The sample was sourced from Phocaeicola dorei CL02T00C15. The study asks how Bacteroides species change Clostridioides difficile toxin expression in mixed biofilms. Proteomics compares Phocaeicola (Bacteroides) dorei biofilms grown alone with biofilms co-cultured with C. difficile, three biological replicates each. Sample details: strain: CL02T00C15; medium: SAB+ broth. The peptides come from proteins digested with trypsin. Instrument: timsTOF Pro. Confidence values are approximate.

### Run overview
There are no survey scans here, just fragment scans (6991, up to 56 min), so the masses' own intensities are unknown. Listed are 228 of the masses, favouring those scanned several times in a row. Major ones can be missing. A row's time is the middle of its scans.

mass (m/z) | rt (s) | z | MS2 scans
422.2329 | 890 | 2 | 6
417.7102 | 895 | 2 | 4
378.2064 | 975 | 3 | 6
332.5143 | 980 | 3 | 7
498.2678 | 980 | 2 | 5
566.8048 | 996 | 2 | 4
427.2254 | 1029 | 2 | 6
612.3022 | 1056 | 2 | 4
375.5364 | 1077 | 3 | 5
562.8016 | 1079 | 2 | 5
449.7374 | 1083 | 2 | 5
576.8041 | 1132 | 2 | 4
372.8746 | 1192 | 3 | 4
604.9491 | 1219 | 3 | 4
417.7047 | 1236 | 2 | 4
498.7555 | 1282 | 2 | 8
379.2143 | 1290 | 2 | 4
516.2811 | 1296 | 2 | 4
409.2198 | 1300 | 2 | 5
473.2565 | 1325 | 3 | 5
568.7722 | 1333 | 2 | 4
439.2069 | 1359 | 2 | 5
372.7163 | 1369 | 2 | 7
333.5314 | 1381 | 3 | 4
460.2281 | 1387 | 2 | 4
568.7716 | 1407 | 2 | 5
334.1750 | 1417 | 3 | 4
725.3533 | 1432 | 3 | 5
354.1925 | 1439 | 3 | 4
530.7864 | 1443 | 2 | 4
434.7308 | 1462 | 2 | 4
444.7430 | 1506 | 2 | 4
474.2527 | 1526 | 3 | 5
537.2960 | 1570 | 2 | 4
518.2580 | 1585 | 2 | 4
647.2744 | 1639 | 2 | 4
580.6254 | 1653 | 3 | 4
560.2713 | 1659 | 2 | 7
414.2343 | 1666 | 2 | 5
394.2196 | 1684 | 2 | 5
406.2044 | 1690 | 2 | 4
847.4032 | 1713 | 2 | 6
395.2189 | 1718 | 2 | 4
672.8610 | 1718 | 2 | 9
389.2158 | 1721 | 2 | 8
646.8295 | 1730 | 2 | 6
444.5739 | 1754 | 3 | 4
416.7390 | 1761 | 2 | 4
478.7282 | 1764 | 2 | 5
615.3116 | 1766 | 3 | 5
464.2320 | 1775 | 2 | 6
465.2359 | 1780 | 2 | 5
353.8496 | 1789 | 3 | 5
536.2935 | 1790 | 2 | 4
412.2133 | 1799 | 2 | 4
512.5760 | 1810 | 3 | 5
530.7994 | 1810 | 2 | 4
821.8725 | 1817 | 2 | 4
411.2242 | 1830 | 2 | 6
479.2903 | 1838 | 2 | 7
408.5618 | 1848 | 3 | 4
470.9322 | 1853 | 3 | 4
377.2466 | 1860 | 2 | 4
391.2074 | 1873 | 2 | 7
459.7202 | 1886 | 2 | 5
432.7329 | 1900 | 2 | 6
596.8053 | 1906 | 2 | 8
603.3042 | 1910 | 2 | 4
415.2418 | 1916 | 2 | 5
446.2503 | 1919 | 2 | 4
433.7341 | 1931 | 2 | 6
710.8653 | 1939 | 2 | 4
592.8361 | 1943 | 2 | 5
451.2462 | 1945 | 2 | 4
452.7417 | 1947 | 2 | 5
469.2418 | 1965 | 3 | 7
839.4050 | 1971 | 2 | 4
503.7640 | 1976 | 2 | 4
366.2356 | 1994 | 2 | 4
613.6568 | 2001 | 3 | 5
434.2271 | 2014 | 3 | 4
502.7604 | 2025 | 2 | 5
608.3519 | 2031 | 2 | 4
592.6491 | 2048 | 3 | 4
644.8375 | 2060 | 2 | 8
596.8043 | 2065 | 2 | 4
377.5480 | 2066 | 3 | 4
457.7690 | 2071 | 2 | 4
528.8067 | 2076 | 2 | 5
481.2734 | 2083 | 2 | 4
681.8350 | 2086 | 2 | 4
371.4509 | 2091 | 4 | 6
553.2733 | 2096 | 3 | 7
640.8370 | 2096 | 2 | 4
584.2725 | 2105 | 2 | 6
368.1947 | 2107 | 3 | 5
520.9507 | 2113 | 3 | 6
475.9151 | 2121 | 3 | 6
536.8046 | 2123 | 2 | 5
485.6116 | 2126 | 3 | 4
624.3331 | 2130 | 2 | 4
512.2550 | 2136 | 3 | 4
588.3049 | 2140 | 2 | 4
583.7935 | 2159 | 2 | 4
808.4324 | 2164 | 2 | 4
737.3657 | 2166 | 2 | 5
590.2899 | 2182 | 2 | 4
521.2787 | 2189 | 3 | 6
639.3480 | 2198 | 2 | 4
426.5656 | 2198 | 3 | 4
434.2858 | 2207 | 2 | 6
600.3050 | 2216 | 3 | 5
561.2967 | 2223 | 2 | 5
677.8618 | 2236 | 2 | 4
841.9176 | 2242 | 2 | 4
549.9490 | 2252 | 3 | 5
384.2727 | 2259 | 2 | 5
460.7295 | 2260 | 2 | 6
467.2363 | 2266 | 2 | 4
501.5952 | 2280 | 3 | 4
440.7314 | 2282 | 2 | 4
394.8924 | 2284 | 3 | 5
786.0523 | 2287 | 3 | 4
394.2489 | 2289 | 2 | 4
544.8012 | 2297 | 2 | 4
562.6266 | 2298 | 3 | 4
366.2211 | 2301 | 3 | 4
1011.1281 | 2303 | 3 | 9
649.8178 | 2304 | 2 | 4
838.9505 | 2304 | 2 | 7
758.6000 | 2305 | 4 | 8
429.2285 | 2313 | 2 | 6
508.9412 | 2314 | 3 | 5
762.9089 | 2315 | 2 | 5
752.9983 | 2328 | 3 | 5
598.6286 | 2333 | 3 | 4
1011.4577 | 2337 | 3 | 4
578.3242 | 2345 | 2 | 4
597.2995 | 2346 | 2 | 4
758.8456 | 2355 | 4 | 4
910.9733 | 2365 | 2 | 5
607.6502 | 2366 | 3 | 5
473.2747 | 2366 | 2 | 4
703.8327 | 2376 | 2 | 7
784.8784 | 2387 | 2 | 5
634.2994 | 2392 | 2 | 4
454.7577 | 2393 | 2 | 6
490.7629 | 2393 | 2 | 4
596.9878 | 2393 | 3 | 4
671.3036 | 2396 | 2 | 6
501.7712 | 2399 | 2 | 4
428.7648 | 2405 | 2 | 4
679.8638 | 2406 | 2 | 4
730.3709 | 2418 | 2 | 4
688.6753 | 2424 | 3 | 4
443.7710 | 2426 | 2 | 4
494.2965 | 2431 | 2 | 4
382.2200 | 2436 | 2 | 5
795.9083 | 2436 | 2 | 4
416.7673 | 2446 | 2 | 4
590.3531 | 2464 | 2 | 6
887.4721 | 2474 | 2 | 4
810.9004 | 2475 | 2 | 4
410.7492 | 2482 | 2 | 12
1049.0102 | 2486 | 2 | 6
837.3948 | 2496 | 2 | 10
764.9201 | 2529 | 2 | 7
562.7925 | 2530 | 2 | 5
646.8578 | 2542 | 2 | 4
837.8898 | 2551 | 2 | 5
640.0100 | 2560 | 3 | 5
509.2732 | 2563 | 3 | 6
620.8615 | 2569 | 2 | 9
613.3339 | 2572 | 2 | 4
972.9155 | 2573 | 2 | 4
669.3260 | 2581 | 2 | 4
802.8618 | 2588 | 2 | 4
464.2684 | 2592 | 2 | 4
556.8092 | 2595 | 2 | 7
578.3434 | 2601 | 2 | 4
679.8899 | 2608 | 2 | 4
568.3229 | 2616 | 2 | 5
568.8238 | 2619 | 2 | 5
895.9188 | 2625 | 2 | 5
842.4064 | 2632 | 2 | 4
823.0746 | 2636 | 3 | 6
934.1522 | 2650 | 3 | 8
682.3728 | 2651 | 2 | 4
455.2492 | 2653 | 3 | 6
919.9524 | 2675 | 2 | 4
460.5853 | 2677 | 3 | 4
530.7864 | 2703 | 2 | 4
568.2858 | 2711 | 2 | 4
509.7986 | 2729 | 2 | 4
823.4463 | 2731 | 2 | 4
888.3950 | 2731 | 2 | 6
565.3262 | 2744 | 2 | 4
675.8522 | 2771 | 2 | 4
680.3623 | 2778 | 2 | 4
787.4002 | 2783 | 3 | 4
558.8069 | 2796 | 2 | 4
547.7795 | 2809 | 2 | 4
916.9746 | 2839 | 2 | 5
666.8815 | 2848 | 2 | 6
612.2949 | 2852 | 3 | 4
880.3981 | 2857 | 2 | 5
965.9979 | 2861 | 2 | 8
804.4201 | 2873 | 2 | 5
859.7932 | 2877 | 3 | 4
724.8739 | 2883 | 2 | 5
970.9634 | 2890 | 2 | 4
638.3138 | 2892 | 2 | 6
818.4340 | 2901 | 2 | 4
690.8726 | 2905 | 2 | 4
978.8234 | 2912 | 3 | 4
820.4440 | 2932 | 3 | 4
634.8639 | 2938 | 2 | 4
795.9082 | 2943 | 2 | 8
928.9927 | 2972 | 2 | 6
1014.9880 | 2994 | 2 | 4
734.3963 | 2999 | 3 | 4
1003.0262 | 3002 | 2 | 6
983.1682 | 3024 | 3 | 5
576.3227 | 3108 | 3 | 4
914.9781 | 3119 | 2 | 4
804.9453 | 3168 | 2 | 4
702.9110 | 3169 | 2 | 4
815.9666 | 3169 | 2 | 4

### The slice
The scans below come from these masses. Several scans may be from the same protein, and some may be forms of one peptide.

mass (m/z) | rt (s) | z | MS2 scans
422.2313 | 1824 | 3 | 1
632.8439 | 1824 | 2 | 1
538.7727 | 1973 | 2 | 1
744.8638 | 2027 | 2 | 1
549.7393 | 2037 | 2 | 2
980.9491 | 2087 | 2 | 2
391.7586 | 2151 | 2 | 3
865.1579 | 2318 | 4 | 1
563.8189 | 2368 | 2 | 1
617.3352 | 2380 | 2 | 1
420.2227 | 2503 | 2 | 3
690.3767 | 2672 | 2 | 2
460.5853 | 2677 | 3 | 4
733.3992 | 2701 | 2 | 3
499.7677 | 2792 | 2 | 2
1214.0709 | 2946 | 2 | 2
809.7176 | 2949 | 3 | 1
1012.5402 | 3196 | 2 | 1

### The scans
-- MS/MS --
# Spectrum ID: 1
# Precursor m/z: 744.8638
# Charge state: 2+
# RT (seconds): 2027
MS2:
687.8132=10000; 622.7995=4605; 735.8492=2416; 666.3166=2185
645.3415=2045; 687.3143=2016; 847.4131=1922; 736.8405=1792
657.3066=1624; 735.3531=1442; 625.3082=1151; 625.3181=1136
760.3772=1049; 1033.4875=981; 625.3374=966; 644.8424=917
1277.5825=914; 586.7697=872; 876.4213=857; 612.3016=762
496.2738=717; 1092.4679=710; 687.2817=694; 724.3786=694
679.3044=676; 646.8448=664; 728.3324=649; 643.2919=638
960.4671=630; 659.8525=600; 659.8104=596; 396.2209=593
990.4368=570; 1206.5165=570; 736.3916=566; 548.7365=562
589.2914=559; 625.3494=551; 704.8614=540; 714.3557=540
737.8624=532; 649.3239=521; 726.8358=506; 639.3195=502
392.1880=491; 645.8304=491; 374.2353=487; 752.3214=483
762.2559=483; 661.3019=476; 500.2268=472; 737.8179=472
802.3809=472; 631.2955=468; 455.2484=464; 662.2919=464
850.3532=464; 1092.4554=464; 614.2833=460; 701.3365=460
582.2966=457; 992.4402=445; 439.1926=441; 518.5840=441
Call: unknown
Some peaks fit a peptide that may have been co-isolated: IPANTDSYEFTTK/2 at m/z 743.86, with 396.2209 (b4), 496.2738 (y4), 612.3016 (b6), 625.3181 (y5), 990.4368 (y8)

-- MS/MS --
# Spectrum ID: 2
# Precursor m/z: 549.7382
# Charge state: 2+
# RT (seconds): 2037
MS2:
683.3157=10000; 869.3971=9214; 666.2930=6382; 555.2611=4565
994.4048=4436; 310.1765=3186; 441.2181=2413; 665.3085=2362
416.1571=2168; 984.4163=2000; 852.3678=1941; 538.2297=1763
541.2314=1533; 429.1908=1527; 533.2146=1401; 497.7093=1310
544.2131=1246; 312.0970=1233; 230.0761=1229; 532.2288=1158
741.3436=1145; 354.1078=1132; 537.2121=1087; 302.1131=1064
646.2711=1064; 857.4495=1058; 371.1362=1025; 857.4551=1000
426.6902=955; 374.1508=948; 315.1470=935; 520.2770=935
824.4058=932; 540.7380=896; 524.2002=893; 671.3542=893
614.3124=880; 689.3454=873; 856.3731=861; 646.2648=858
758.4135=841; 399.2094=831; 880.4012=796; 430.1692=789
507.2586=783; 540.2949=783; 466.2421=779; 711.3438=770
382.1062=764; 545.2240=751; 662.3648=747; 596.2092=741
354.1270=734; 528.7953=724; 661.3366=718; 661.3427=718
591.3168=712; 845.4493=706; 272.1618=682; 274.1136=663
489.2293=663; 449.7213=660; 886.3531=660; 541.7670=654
Call: NDWQNMYK, probability 99%
From: RagB/SusD family nutrient uptake outer membrane protein (E1I98_22265, A0A4R4GBG2)
Fragment matches: 230.0761 (b2), 302.1131 (int(DW)), 310.1765 (y2), 315.1470 (int(WQ)), 374.1508 (int(QNM)), 416.1571 (b3), 426.6902 (y6-17^2+), 429.1908 (int(WQN)), 430.1692 (int(DWQ)), 441.2181 (y3), 537.2121 (int(QNMY)), 538.2297 (y4-17), 540.7380 (precursor-18^2+), 541.2314 (precursor-17^2+), 544.2131 (b4), 555.2611 (y4), 666.2930 (y5-17), 683.3157 (y5), 852.3678 (y6-17), 869.3971 (y6), 984.4163 (y7)

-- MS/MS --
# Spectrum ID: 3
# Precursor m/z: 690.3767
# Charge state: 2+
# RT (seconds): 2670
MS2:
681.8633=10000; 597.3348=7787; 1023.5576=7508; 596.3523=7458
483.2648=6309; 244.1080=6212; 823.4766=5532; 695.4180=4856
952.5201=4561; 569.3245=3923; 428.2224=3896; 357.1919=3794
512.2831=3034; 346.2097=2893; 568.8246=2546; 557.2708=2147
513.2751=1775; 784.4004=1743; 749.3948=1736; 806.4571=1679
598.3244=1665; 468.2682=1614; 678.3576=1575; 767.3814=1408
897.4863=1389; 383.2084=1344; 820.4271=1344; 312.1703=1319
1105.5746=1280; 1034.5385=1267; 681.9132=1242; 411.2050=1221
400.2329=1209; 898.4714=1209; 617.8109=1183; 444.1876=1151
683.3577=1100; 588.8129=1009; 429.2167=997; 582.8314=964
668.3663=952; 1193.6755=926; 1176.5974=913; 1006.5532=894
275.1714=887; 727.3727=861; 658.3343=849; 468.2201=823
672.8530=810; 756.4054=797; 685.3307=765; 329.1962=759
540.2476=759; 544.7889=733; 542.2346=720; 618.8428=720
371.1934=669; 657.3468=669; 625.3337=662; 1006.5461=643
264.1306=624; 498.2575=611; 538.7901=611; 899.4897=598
Call: WGIAEQVLHAAGK, probability 99%
From: RagB/SusD family nutrient uptake outer membrane protein (E1I98_22265, A0A4R4GBG2)
Fragment matches: 244.1080 (b2), 275.1714 (y3), 329.1962 (a3), 346.2097 (y4), 357.1919 (b3), 371.1934 (int(GIAE)), 483.2648 (y5), 512.2831 (y10^2+), 557.2708 (b5), 568.8246 (y11^2+), 588.8129 (b11^2+), 596.3523 (y6), 597.3348 (y12^2+), 681.8633 (precursor-17^2+), 685.3307 (b6), 695.4180 (y7), 756.4054 (a7), 767.3814 (b7-17), 784.4004 (b7), 806.4571 (y8-17), 823.4766 (y8), 897.4863 (b8), 952.5201 (y9), 1006.5461 (a9), 1023.5576 (y10), 1034.5385 (b9), 1105.5746 (b10), 1193.6755 (y12)

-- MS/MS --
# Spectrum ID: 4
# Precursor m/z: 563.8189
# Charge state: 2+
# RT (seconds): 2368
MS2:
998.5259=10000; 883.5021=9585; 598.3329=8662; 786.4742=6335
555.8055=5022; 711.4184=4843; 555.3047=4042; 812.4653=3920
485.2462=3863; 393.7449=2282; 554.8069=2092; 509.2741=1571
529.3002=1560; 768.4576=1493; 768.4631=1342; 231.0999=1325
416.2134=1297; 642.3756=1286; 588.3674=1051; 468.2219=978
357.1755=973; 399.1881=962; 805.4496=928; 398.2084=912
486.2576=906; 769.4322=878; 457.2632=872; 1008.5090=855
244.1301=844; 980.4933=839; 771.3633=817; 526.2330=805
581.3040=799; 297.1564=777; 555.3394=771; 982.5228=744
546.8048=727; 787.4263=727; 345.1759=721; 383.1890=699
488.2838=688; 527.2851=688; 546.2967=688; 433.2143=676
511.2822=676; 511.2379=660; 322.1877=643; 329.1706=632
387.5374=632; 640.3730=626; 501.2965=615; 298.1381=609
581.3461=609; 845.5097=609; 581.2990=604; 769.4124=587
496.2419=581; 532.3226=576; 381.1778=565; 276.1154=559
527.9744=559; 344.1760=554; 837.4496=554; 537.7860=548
Call: KDATLLYFR, probability 99%
From: RagB/SusD family nutrient uptake outer membrane protein (E1I98_22265, A0A4R4GBG2)
Fragment matches: 244.1301 (b2), 297.1564 (b3-18), 298.1381 (b3-17), 322.1877 (y2), 398.2084 (b4-18), 399.1881 (b4-17), 416.2134 (b4), 468.2219 (y3-17), 485.2462 (y3), 511.2822 (b5-18), 529.3002 (b5), 554.8069 (precursor-18^2+), 555.3047 (precursor-17^2+), 555.8055 (precursor-17^2+ isotope), 581.3040 (y4-17), 598.3329 (y4), 642.3756 (b6), 711.4184 (y5), 787.4263 (b7-18), 805.4496 (b7), 812.4653 (y6), 883.5021 (y7), 998.5259 (y8)

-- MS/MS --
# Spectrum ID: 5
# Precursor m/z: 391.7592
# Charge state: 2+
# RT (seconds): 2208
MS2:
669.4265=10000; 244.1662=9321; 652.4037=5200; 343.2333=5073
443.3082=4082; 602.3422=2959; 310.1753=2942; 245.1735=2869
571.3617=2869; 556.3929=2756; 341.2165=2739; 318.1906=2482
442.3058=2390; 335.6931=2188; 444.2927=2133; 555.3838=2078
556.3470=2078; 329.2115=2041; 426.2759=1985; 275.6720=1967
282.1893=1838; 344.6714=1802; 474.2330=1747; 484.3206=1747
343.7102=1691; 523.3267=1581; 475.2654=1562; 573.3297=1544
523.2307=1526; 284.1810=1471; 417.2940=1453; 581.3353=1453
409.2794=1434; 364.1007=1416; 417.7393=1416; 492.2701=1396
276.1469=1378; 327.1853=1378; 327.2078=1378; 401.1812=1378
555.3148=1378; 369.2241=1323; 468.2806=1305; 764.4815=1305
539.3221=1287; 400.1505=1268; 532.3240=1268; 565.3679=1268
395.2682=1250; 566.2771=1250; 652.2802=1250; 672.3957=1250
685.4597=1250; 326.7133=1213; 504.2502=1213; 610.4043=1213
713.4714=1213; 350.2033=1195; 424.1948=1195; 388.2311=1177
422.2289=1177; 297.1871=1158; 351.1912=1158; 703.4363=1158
Call: INLVVPK, probability 98%
From: Uncharacterized protein (DWW04_13120, A0A412Z5F3)
Fragment matches: 244.1662 (y2), 341.2165 (b3), 343.2333 (y3), 409.2794 (int(LVVP)), 442.3058 (y4), 555.3838 (y5), 652.4037 (y6-17), 669.4265 (y6)

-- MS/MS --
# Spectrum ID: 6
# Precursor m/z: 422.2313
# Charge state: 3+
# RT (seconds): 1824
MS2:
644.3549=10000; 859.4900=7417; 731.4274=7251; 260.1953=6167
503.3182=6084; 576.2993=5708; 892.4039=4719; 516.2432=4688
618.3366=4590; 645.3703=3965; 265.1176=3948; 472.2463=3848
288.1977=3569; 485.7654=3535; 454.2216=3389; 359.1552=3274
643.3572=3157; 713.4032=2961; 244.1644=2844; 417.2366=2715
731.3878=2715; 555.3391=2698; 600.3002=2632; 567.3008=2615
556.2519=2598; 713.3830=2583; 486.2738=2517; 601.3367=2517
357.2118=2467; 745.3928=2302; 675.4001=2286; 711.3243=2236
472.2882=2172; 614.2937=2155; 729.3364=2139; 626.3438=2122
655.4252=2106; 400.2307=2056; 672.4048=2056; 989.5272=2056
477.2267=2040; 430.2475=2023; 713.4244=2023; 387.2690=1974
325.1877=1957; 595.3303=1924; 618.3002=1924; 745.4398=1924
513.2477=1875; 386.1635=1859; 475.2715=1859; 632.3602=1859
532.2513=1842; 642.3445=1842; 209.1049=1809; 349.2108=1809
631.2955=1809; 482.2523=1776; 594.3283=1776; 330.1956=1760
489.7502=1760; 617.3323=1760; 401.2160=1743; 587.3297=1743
Call: IYEQIDKDLK, probability 99%
From: RagB/SusD family nutrient uptake outer membrane protein (E1I98_22265, A0A4R4GBG2)
Fragment matches: 260.1953 (y2), 357.2118 (y3-18), 359.1552 (int(DKD)), 430.2475 (y7^2+), 485.7654 (y8-18^2+), 503.3182 (y4), 516.2432 (b4-18), 567.3008 (y9-18^2+), 576.2993 (y9^2+), 618.3366 (y5), 713.4244 (y6-18), 731.4274 (y6), 859.4900 (y7)

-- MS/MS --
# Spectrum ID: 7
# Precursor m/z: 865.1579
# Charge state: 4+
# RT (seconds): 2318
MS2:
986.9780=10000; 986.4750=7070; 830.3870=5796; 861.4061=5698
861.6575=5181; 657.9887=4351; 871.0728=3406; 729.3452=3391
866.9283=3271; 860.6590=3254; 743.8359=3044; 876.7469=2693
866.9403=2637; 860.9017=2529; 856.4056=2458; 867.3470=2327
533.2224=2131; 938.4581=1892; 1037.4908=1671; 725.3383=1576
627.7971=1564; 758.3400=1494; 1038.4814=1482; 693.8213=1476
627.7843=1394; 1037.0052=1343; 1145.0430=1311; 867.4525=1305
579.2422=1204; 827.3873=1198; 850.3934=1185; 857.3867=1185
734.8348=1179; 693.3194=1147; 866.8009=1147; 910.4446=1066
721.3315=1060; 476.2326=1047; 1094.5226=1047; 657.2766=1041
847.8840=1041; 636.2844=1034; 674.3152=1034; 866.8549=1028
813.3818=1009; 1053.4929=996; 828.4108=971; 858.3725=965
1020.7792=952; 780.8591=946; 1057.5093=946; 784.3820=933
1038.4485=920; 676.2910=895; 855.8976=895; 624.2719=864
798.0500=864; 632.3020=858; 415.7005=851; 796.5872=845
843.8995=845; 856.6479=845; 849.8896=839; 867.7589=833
Call: KSDSDPVTPENTNTPYGESPVSQAEGAYFNKK, probability 60%; none of these, probability 40%
From: RagB/SusD family nutrient uptake outer membrane protein (E1I98_22265, A0A4R4GBG2), if the peptide is right
Fragment matches: 415.7005 (b8^2+), 533.2224 (b5), 627.7843 (b12-17^2+), 636.2844 (b12^2+), 657.9887 (y18^3+), 693.3194 (b13^2+), 693.8213 (b13^2+ isotope), 729.3452 (b7), 734.8348 (b14-18^2+), 743.8359 (b14^2+), 830.3870 (b8), 856.4056 (y16^2+), 860.6590 (precursor-18^4+), 860.9017 (precursor-17^4+), 876.7469 (y24^3+), 910.4446 (y25^3+), 938.4581 (y8-18), 986.4750 (y18^2+), 986.9780 (y18^2+ isotope), 1037.0052 (y19^2+), 1038.4814 (b10-18)

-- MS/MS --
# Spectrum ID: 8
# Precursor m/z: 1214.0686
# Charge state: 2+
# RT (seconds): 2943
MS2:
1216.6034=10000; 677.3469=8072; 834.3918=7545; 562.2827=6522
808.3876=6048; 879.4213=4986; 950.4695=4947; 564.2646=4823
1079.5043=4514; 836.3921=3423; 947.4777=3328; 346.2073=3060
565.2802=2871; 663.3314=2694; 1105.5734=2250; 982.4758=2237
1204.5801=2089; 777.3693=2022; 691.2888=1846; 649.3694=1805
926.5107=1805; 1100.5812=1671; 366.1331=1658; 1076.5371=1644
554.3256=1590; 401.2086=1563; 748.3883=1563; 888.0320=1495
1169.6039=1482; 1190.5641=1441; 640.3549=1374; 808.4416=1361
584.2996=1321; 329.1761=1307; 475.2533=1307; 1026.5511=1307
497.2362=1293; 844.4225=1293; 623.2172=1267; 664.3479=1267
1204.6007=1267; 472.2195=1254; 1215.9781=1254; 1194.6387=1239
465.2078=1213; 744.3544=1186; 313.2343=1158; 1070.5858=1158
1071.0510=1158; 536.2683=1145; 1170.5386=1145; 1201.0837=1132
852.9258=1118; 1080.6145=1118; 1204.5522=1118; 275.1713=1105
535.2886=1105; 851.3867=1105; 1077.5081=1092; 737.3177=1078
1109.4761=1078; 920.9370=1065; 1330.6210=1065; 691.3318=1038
Call: YSDVVLMAAESANELGNTSEAQK, probability 99%
From: RagB/SusD family nutrient uptake outer membrane protein (E1I98_22265, A0A4R4GBG2)
Fragment matches: 275.1713 (y2), 329.1761 (y3-17), 346.2073 (y3), 366.1331 (b3), 475.2533 (y4), 536.2683 (a5), 562.2827 (y5), 564.2646 (b5), 663.3314 (y6), 677.3469 (b6), 777.3693 (y7), 808.3876 (b7), 834.3918 (y8), 879.4213 (b8), 947.4777 (y9), 950.4695 (b9), 1076.5371 (y10), 1079.5043 (b10), 1190.5641 (y11), 1330.6210 (y13-18)

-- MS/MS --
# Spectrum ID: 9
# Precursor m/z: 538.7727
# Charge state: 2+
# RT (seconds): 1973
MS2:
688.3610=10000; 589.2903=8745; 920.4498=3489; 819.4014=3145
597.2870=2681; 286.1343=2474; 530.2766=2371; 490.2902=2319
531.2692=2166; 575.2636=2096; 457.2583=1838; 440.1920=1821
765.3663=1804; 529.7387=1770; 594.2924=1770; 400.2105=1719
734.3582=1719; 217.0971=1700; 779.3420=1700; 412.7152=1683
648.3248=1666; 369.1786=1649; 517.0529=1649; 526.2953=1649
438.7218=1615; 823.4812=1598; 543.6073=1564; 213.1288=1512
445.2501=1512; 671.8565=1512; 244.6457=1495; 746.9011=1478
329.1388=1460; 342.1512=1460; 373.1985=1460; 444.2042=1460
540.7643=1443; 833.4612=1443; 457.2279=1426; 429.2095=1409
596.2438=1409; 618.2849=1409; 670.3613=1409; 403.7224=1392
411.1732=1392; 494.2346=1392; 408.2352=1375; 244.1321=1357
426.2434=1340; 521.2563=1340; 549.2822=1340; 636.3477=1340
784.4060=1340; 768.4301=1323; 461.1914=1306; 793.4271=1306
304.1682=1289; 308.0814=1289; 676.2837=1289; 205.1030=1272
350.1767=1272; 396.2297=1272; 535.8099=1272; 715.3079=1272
Call: GVTMVDEGIR, probability 90%
From: DUF1599 domain-containing protein (CE91St7_05650, A0A076IUY6)
Fragment matches: 589.2903 (y5), 670.3613 (y6-18), 688.3610 (y6), 819.4014 (y7), 920.4498 (y8)

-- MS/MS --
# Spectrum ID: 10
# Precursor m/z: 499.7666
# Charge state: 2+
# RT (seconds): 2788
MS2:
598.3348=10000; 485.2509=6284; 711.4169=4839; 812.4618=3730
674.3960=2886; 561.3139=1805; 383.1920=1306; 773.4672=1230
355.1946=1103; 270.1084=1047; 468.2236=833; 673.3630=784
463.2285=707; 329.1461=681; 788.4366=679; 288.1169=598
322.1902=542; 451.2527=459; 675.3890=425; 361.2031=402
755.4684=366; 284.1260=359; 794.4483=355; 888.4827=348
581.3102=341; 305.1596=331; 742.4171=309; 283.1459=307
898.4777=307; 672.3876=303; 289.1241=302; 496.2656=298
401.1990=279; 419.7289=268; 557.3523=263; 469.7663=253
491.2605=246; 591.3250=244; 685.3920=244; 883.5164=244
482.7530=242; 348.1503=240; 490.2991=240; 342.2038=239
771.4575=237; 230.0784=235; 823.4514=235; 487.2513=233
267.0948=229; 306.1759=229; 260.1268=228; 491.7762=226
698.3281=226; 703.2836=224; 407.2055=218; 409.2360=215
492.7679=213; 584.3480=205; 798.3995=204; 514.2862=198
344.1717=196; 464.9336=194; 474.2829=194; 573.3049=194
Compared with scan 4, the neutral mass is about 128.10 Da lighter. Shared peaks include that scan's y2, y3, y4, y5, y6 and y7. Moved by the same mass: that scan's b4 to 288.1169 (b3 here), b5 to 401.1990 (b4 here).
Call: DATLLYFR, probability 99%
From: RagB/SusD family nutrient uptake outer membrane protein (E1I98_22265, A0A4R4GBG2)
Fragment matches: 260.1268 (a3), 270.1084 (b3-18), 288.1169 (b3), 305.1596 (y2-17), 322.1902 (y2), 383.1920 (b4-18), 401.1990 (b4), 468.2236 (y3-17), 485.2509 (y3), 491.2605 (precursor-17^2+), 514.2862 (b5), 581.3102 (y4-17), 598.3348 (y4), 711.4169 (y5), 794.4483 (y6-18), 812.4618 (y6), 883.5164 (y7)

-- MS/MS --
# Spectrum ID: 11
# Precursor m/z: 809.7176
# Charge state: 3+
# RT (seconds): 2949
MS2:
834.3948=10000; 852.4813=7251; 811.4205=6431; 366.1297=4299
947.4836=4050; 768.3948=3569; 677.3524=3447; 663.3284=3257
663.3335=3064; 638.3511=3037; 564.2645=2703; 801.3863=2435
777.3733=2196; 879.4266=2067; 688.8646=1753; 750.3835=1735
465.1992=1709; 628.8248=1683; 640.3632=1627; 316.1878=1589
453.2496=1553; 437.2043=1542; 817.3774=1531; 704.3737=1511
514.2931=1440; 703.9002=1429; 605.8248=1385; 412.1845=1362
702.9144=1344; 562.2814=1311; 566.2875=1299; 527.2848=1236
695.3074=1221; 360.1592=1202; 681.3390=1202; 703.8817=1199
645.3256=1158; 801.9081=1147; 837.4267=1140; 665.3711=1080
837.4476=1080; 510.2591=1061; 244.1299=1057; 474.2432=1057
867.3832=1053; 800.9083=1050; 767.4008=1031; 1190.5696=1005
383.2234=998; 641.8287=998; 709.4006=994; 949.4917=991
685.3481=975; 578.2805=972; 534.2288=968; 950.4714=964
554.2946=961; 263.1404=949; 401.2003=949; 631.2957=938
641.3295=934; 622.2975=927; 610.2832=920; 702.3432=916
Same neutral mass as scan 8, in a different charge state and at about the same time. The peaks in common include that scan's b8, b9, y5, y6, y7, y8, y9 and y11.
Call: YSDVVLMAAESANELGNTSEAQK, probability 99%
From: RagB/SusD family nutrient uptake outer membrane protein (E1I98_22265, A0A4R4GBG2)
Fragment matches: 366.1297 (b3), 401.2003 (int(SDVV)), 437.2043 (a4), 465.1992 (b4), 474.2432 (y9^2+), 562.2814 (y5), 564.2645 (b5), 622.2975 (y12-18^2+), 631.2957 (y12^2+), 645.3256 (y6-18), 663.3284 (y6), 677.3524 (b6), 777.3733 (y7), 801.3863 (y16-18^2+), 817.3774 (y8-17), 834.3948 (y8), 867.3832 (y17-17^2+), 879.4266 (b8), 947.4836 (y9), 950.4714 (b9), 1190.5696 (y11)

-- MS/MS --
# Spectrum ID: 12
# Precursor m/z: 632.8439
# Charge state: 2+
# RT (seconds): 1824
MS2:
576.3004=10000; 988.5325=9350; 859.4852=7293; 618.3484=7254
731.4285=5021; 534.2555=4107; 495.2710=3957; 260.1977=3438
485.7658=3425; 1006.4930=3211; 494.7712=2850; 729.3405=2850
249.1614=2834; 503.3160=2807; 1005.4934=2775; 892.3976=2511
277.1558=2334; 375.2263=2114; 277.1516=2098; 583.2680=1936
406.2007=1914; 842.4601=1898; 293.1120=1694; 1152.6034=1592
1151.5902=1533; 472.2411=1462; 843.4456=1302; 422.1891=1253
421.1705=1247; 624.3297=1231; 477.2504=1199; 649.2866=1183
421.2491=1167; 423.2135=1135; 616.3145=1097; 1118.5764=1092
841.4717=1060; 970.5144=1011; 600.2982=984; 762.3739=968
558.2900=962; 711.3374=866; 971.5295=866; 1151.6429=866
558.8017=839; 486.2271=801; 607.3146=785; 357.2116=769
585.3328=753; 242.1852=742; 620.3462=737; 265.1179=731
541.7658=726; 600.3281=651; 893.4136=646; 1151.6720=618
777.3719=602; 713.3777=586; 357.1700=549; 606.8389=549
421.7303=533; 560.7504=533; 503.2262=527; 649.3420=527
Same neutral mass as scan 6, at another charge and at about the same time. Shared peaks include scan 6's y2, y4, y5, y6, y7 and y9^2+.
Call: IYEQIDKDLK, probability 99%
From: RagB/SusD family nutrient uptake outer membrane protein (E1I98_22265, A0A4R4GBG2)
Fragment matches: 242.1852 (y2-18), 249.1614 (a2), 260.1977 (y2), 265.1179 (int(YE-28)), 277.1558 (b2), 293.1120 (int(YE)), 357.2116 (y3-18), 375.2263 (y3), 406.2007 (b3), 421.1705 (int(YEQ)), 421.2491 (y7-18^2+), 421.7303 (y7-17^2+), 472.2411 (int(IDKD)), 485.7658 (y8-18^2+), 494.7712 (y8^2+), 503.3160 (y4), 534.2555 (b4), 576.3004 (y9^2+), 600.3281 (y5-18), 618.3484 (y5), 624.3297 (precursor-17^2+), 731.4285 (y6), 762.3739 (b6), 841.4717 (y7-18), 842.4601 (y7-17), 859.4852 (y7), 970.5144 (y8-18), 988.5325 (y8), 1005.4934 (b8), 1006.4930 (b8 isotope), 1118.5764 (b9), 1151.5902 (y9), 1152.6034 (y9 isotope)

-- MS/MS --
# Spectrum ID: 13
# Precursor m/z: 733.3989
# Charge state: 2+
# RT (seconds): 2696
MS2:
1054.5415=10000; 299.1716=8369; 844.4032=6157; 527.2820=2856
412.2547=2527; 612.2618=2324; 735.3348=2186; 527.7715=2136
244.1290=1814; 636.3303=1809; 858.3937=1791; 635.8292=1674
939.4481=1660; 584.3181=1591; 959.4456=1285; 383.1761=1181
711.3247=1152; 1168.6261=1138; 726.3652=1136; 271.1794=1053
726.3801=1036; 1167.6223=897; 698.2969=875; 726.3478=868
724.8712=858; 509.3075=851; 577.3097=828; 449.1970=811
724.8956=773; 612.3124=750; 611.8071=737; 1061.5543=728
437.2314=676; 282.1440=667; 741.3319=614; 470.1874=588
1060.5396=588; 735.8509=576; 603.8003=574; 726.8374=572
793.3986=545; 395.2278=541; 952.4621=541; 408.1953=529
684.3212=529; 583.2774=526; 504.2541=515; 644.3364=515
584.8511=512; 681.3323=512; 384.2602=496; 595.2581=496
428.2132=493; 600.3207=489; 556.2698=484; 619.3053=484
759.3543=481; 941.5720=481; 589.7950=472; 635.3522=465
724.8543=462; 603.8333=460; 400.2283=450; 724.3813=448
Call: NALLPIPQDEIDK, probability 90%
From: RagB/SusD family nutrient uptake outer membrane protein (E1I98_22265, A0A4R4GBG2)
Fragment matches: 244.1290 (y2-18), 271.1794 (a3), 282.1440 (b3-17), 299.1716 (b3), 384.2602 (a4), 395.2278 (b4-17), 412.2547 (b4), 470.1874 (int(PQDE)), 509.3075 (b5), 527.7715 (y9^2+), 584.3181 (y10^2+), 698.2969 (int(PQDEID)), 844.4032 (y7), 1054.5415 (y9), 1167.6223 (y10), 1168.6261 (y10 isotope)

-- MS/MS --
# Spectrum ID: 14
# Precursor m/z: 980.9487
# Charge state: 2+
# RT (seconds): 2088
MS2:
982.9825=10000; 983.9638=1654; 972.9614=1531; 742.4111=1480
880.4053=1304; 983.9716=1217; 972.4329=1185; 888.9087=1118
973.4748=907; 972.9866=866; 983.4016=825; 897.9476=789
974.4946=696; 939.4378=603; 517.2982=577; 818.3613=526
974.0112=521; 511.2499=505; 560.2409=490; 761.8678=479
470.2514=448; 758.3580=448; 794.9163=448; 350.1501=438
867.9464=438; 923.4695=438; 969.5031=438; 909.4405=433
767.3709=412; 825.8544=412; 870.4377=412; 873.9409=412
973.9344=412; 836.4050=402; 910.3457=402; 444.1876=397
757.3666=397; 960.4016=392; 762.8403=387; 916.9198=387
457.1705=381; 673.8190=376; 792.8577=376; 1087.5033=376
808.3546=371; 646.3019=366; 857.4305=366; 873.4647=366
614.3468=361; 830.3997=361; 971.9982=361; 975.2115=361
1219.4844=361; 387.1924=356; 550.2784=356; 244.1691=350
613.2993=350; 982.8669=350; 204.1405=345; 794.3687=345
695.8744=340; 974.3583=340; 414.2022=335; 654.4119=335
Call: SPQGQFTEDDNPGALAEGK, probability 60%; none of these, probability 40%
From: RagB/SusD family nutrient uptake outer membrane protein (E1I98_22265, A0A4R4GBG2), if the peptide is right
Fragment matches: 387.1924 (y4-17), 517.2982 (y5), 742.4111 (y8), 880.4053 (y17-17^2+), 888.9087 (y17^2+), 972.4329 (precursor-17^2+), 1219.4844 (b11)

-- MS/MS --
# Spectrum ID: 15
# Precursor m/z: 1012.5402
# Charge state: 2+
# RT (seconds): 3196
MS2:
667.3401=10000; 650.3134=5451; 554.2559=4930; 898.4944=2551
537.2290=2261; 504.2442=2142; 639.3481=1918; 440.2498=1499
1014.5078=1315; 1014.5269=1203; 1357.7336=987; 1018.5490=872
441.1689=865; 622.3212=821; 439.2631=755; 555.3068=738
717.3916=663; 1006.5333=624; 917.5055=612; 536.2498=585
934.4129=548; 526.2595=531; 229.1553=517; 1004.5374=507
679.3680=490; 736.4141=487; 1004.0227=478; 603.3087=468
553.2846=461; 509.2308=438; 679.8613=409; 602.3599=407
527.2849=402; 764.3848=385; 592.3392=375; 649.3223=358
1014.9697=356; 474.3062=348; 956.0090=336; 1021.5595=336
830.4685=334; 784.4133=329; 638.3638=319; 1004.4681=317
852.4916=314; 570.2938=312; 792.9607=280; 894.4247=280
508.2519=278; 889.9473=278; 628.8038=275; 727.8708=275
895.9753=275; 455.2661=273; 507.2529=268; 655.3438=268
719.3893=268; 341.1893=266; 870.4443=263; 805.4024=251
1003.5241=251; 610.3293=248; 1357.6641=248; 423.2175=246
Call: GGNPDILPEITSLDQSVLR, probability 99%
From: RagB/SusD family nutrient uptake outer membrane protein (E1I98_22265, A0A4R4GBG2)
Fragment matches: 441.1689 (b5), 474.3062 (y4), 526.2595 (a6), 536.2498 (b6-18), 537.2290 (b6-17), 554.2559 (b6), 602.3599 (y5), 622.3212 (y11-17^2+), 639.3481 (a7), 649.3223 (b7-18), 650.3134 (b7-17), 667.3401 (b7), 679.3680 (y12^2+), 717.3916 (y6), 764.3848 (b8), 830.4685 (y7), 898.4944 (y16^2+), 917.5055 (y8), 1003.5241 (precursor-18^2+), 1004.0227 (precursor-17^2+), 1006.5333 (b10), 1018.5490 (y9), 1357.7336 (y12)

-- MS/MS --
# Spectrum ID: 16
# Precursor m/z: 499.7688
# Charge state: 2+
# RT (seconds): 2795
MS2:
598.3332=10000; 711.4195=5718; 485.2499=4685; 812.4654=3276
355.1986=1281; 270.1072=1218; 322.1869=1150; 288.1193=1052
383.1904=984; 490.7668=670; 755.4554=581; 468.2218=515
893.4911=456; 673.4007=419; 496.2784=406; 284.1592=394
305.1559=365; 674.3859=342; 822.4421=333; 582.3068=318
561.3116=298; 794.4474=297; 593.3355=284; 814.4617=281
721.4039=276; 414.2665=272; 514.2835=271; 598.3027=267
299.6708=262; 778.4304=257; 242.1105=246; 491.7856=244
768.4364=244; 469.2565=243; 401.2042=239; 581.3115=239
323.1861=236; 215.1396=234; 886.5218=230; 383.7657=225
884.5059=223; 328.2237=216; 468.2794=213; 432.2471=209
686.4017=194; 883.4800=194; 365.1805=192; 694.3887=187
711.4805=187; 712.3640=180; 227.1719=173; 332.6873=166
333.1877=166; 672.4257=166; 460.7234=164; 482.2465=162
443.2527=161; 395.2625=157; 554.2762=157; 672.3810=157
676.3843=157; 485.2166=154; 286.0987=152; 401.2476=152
The same precursor as scan 10 and at about the same time. Shared peaks include that scan's b3, b4, b5, y2, y3, y4, y5 and y6.
Call: DATLLYFR, probability 99%
From: RagB/SusD family nutrient uptake outer membrane protein (E1I98_22265, A0A4R4GBG2)
Fragment matches: 215.1396 (int(TL)), 270.1072 (b3-18), 288.1193 (b3), 299.6708 (y4^2+), 322.1869 (y2), 328.2237 (int(TLL)), 383.1904 (b4-18), 401.2042 (b4), 468.2218 (y3-17), 485.2499 (y3), 490.7668 (precursor-18^2+), 496.2784 (b5-18), 514.2835 (b5), 581.3115 (y4-17), 598.3332 (y4), 694.3887 (y5-17), 711.4195 (y5), 794.4474 (y6-18), 812.4654 (y6)

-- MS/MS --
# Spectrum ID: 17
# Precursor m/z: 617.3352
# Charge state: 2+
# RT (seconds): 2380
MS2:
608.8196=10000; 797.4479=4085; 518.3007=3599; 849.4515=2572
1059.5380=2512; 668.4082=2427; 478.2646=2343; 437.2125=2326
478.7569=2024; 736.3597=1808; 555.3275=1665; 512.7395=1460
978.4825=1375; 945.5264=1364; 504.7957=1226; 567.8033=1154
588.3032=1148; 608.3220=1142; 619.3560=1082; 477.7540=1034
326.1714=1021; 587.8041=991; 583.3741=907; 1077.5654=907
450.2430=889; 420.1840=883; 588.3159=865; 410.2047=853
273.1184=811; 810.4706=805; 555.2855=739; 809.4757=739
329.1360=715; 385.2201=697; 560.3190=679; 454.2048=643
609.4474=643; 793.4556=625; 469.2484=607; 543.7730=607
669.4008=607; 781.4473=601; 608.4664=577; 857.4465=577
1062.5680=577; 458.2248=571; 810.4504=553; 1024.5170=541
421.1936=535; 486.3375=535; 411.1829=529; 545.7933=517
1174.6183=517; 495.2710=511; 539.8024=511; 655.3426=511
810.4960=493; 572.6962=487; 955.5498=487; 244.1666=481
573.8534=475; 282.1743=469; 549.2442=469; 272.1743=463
Call: RVELGLEFDR, probability 99%
From: RagB/SusD family nutrient uptake outer membrane protein (E1I98_22265, A0A4R4GBG2)
Fragment matches: 273.1184 (y2-17), 385.2201 (b3), 420.1840 (y3-17), 437.2125 (y3), 555.3275 (b5), 608.3220 (precursor-18^2+), 608.8196 (precursor-17^2+), 668.4082 (b6), 736.3597 (y6), 797.4479 (b7), 849.4515 (y7), 978.4825 (y8), 1059.5380 (b9), 1077.5654 (y9)

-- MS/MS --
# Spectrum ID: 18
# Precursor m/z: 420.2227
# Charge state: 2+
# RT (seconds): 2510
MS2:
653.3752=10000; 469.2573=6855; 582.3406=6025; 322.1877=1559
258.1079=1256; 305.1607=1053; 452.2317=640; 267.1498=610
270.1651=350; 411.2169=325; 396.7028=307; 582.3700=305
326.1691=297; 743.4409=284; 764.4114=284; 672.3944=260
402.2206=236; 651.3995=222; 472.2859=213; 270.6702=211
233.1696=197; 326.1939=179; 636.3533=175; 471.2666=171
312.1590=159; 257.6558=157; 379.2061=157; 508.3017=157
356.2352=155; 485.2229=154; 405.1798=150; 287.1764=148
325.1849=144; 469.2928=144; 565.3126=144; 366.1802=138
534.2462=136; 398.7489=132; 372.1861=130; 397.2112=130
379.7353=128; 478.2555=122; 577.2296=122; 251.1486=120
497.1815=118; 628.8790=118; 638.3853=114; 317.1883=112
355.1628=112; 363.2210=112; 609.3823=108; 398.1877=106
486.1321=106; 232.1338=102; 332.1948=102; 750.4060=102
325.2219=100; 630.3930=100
Call: GEALFFR, probability 99%
From: RagB/SusD family nutrient uptake outer membrane protein (E1I98_22265, A0A4R4GBG2)
Fragment matches: 258.1079 (b3), 305.1607 (y2-17), 322.1877 (y2), 332.1948 (int(ALF)), 411.2169 (precursor-18^2+), 452.2317 (y3-17), 469.2573 (y3), 565.3126 (y4-17), 582.3406 (y4), 636.3533 (y5-17), 653.3752 (y5), 764.4114 (y6-18)

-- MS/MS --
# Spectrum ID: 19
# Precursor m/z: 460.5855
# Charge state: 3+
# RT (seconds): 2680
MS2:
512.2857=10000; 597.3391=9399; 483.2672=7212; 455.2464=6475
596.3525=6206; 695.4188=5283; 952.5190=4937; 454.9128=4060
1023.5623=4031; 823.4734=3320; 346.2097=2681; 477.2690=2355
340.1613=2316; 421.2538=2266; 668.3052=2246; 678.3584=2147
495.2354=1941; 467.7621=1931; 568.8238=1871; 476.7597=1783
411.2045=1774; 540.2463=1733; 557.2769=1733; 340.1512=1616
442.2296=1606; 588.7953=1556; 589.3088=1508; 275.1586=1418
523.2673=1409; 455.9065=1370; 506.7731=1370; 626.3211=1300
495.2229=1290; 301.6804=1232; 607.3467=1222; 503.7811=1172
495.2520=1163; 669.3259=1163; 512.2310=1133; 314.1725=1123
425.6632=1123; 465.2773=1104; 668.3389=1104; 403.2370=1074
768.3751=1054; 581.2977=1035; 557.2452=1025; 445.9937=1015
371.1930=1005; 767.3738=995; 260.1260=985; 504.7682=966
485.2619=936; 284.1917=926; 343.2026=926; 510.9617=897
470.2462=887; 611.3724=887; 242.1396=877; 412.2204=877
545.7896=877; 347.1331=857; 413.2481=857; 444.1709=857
Same neutral mass as scan 3, in a different charge state and at about the same time. Shared peaks include scan 3's y6, y7, y8, y9, y10, y10^2+, y11^2+ and y12^2+.
Call: WGIAEQVLHAAGK, probability 99%
From: RagB/SusD family nutrient uptake outer membrane protein (E1I98_22265, A0A4R4GBG2)
Fragment matches: 242.1396 (y5^2+), 314.1725 (int(IAE)), 346.2097 (y4), 371.1930 (int(GIAE)), 421.2538 (int(VLHA)), 442.2296 (int(IAEQ)), 454.9128 (precursor-17^3+), 455.2464 (precursor-17^3+ isotope), 467.7621 (y9-18^2+), 476.7597 (y9^2+), 483.2672 (y5), 512.2857 (y10^2+), 557.2769 (b5), 568.8238 (y11^2+), 596.3525 (y6), 597.3391 (y12^2+), 668.3052 (b6-17), 695.4188 (y7), 767.3738 (b7-17), 823.4734 (y8), 952.5190 (y9), 1023.5623 (y10)

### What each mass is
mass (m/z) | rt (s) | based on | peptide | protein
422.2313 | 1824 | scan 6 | IYEQIDKDLK | RagB/SusD family nutrient uptake outer membrane protein (A0A4R4GBG2)
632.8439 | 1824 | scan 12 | IYEQIDKDLK | RagB/SusD family nutrient uptake outer membrane protein (A0A4R4GBG2)
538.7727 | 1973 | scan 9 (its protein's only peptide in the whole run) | GVTMVDEGIR | DUF1599 domain-containing protein (A0A076IUY6) (rests on one peptide)
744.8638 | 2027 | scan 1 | unassigned | -
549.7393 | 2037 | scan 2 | NDWQNMYK | RagB/SusD family nutrient uptake outer membrane protein (A0A4R4GBG2)
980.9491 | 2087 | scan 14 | SPQGQFTEDDNPGALAEGK (uncertain) | RagB/SusD family nutrient uptake outer membrane protein (A0A4R4GBG2), if the peptide is right
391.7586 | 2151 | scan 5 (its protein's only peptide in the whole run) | INLVVPK | Uncharacterized protein (A0A412Z5F3) (rests on one peptide)
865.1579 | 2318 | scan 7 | KSDSDPVTPENTNTPYGESPVSQAEGAYFNKK (uncertain) | RagB/SusD family nutrient uptake outer membrane protein (A0A4R4GBG2), if the peptide is right
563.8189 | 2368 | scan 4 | KDATLLYFR | RagB/SusD family nutrient uptake outer membrane protein (A0A4R4GBG2)
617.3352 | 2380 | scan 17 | RVELGLEFDR | RagB/SusD family nutrient uptake outer membrane protein (A0A4R4GBG2)
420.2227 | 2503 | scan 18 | GEALFFR | RagB/SusD family nutrient uptake outer membrane protein (A0A4R4GBG2)
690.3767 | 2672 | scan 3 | WGIAEQVLHAAGK | RagB/SusD family nutrient uptake outer membrane protein (A0A4R4GBG2)
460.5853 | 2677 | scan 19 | WGIAEQVLHAAGK | RagB/SusD family nutrient uptake outer membrane protein (A0A4R4GBG2)
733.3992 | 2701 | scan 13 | NALLPIPQDEIDK | RagB/SusD family nutrient uptake outer membrane protein (A0A4R4GBG2)
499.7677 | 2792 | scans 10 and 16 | DATLLYFR | RagB/SusD family nutrient uptake outer membrane protein (A0A4R4GBG2)
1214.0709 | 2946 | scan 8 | YSDVVLMAAESANELGNTSEAQK | RagB/SusD family nutrient uptake outer membrane protein (A0A4R4GBG2)
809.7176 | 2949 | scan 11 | YSDVVLMAAESANELGNTSEAQK | RagB/SusD family nutrient uptake outer membrane protein (A0A4R4GBG2)
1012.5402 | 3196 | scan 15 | GGNPDILPEITSLDQSVLR | RagB/SusD family nutrient uptake outer membrane protein (A0A4R4GBG2)

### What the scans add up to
- Scans 2, 3, 4, 6, 8, 10, 11, 12, 13, 15, 16, 17, 18 and 19: 10 peptides of RagB/SusD family nutrient uptake outer membrane protein (E1I98_22265, A0A4R4GBG2). These scans cover residues 141-147, 184-193, 228-235, 324-332, 389-411, 422-440, 448-457, 464-476 and 483-495 of its 507 residues. Scans 7 and 14 may belong here too.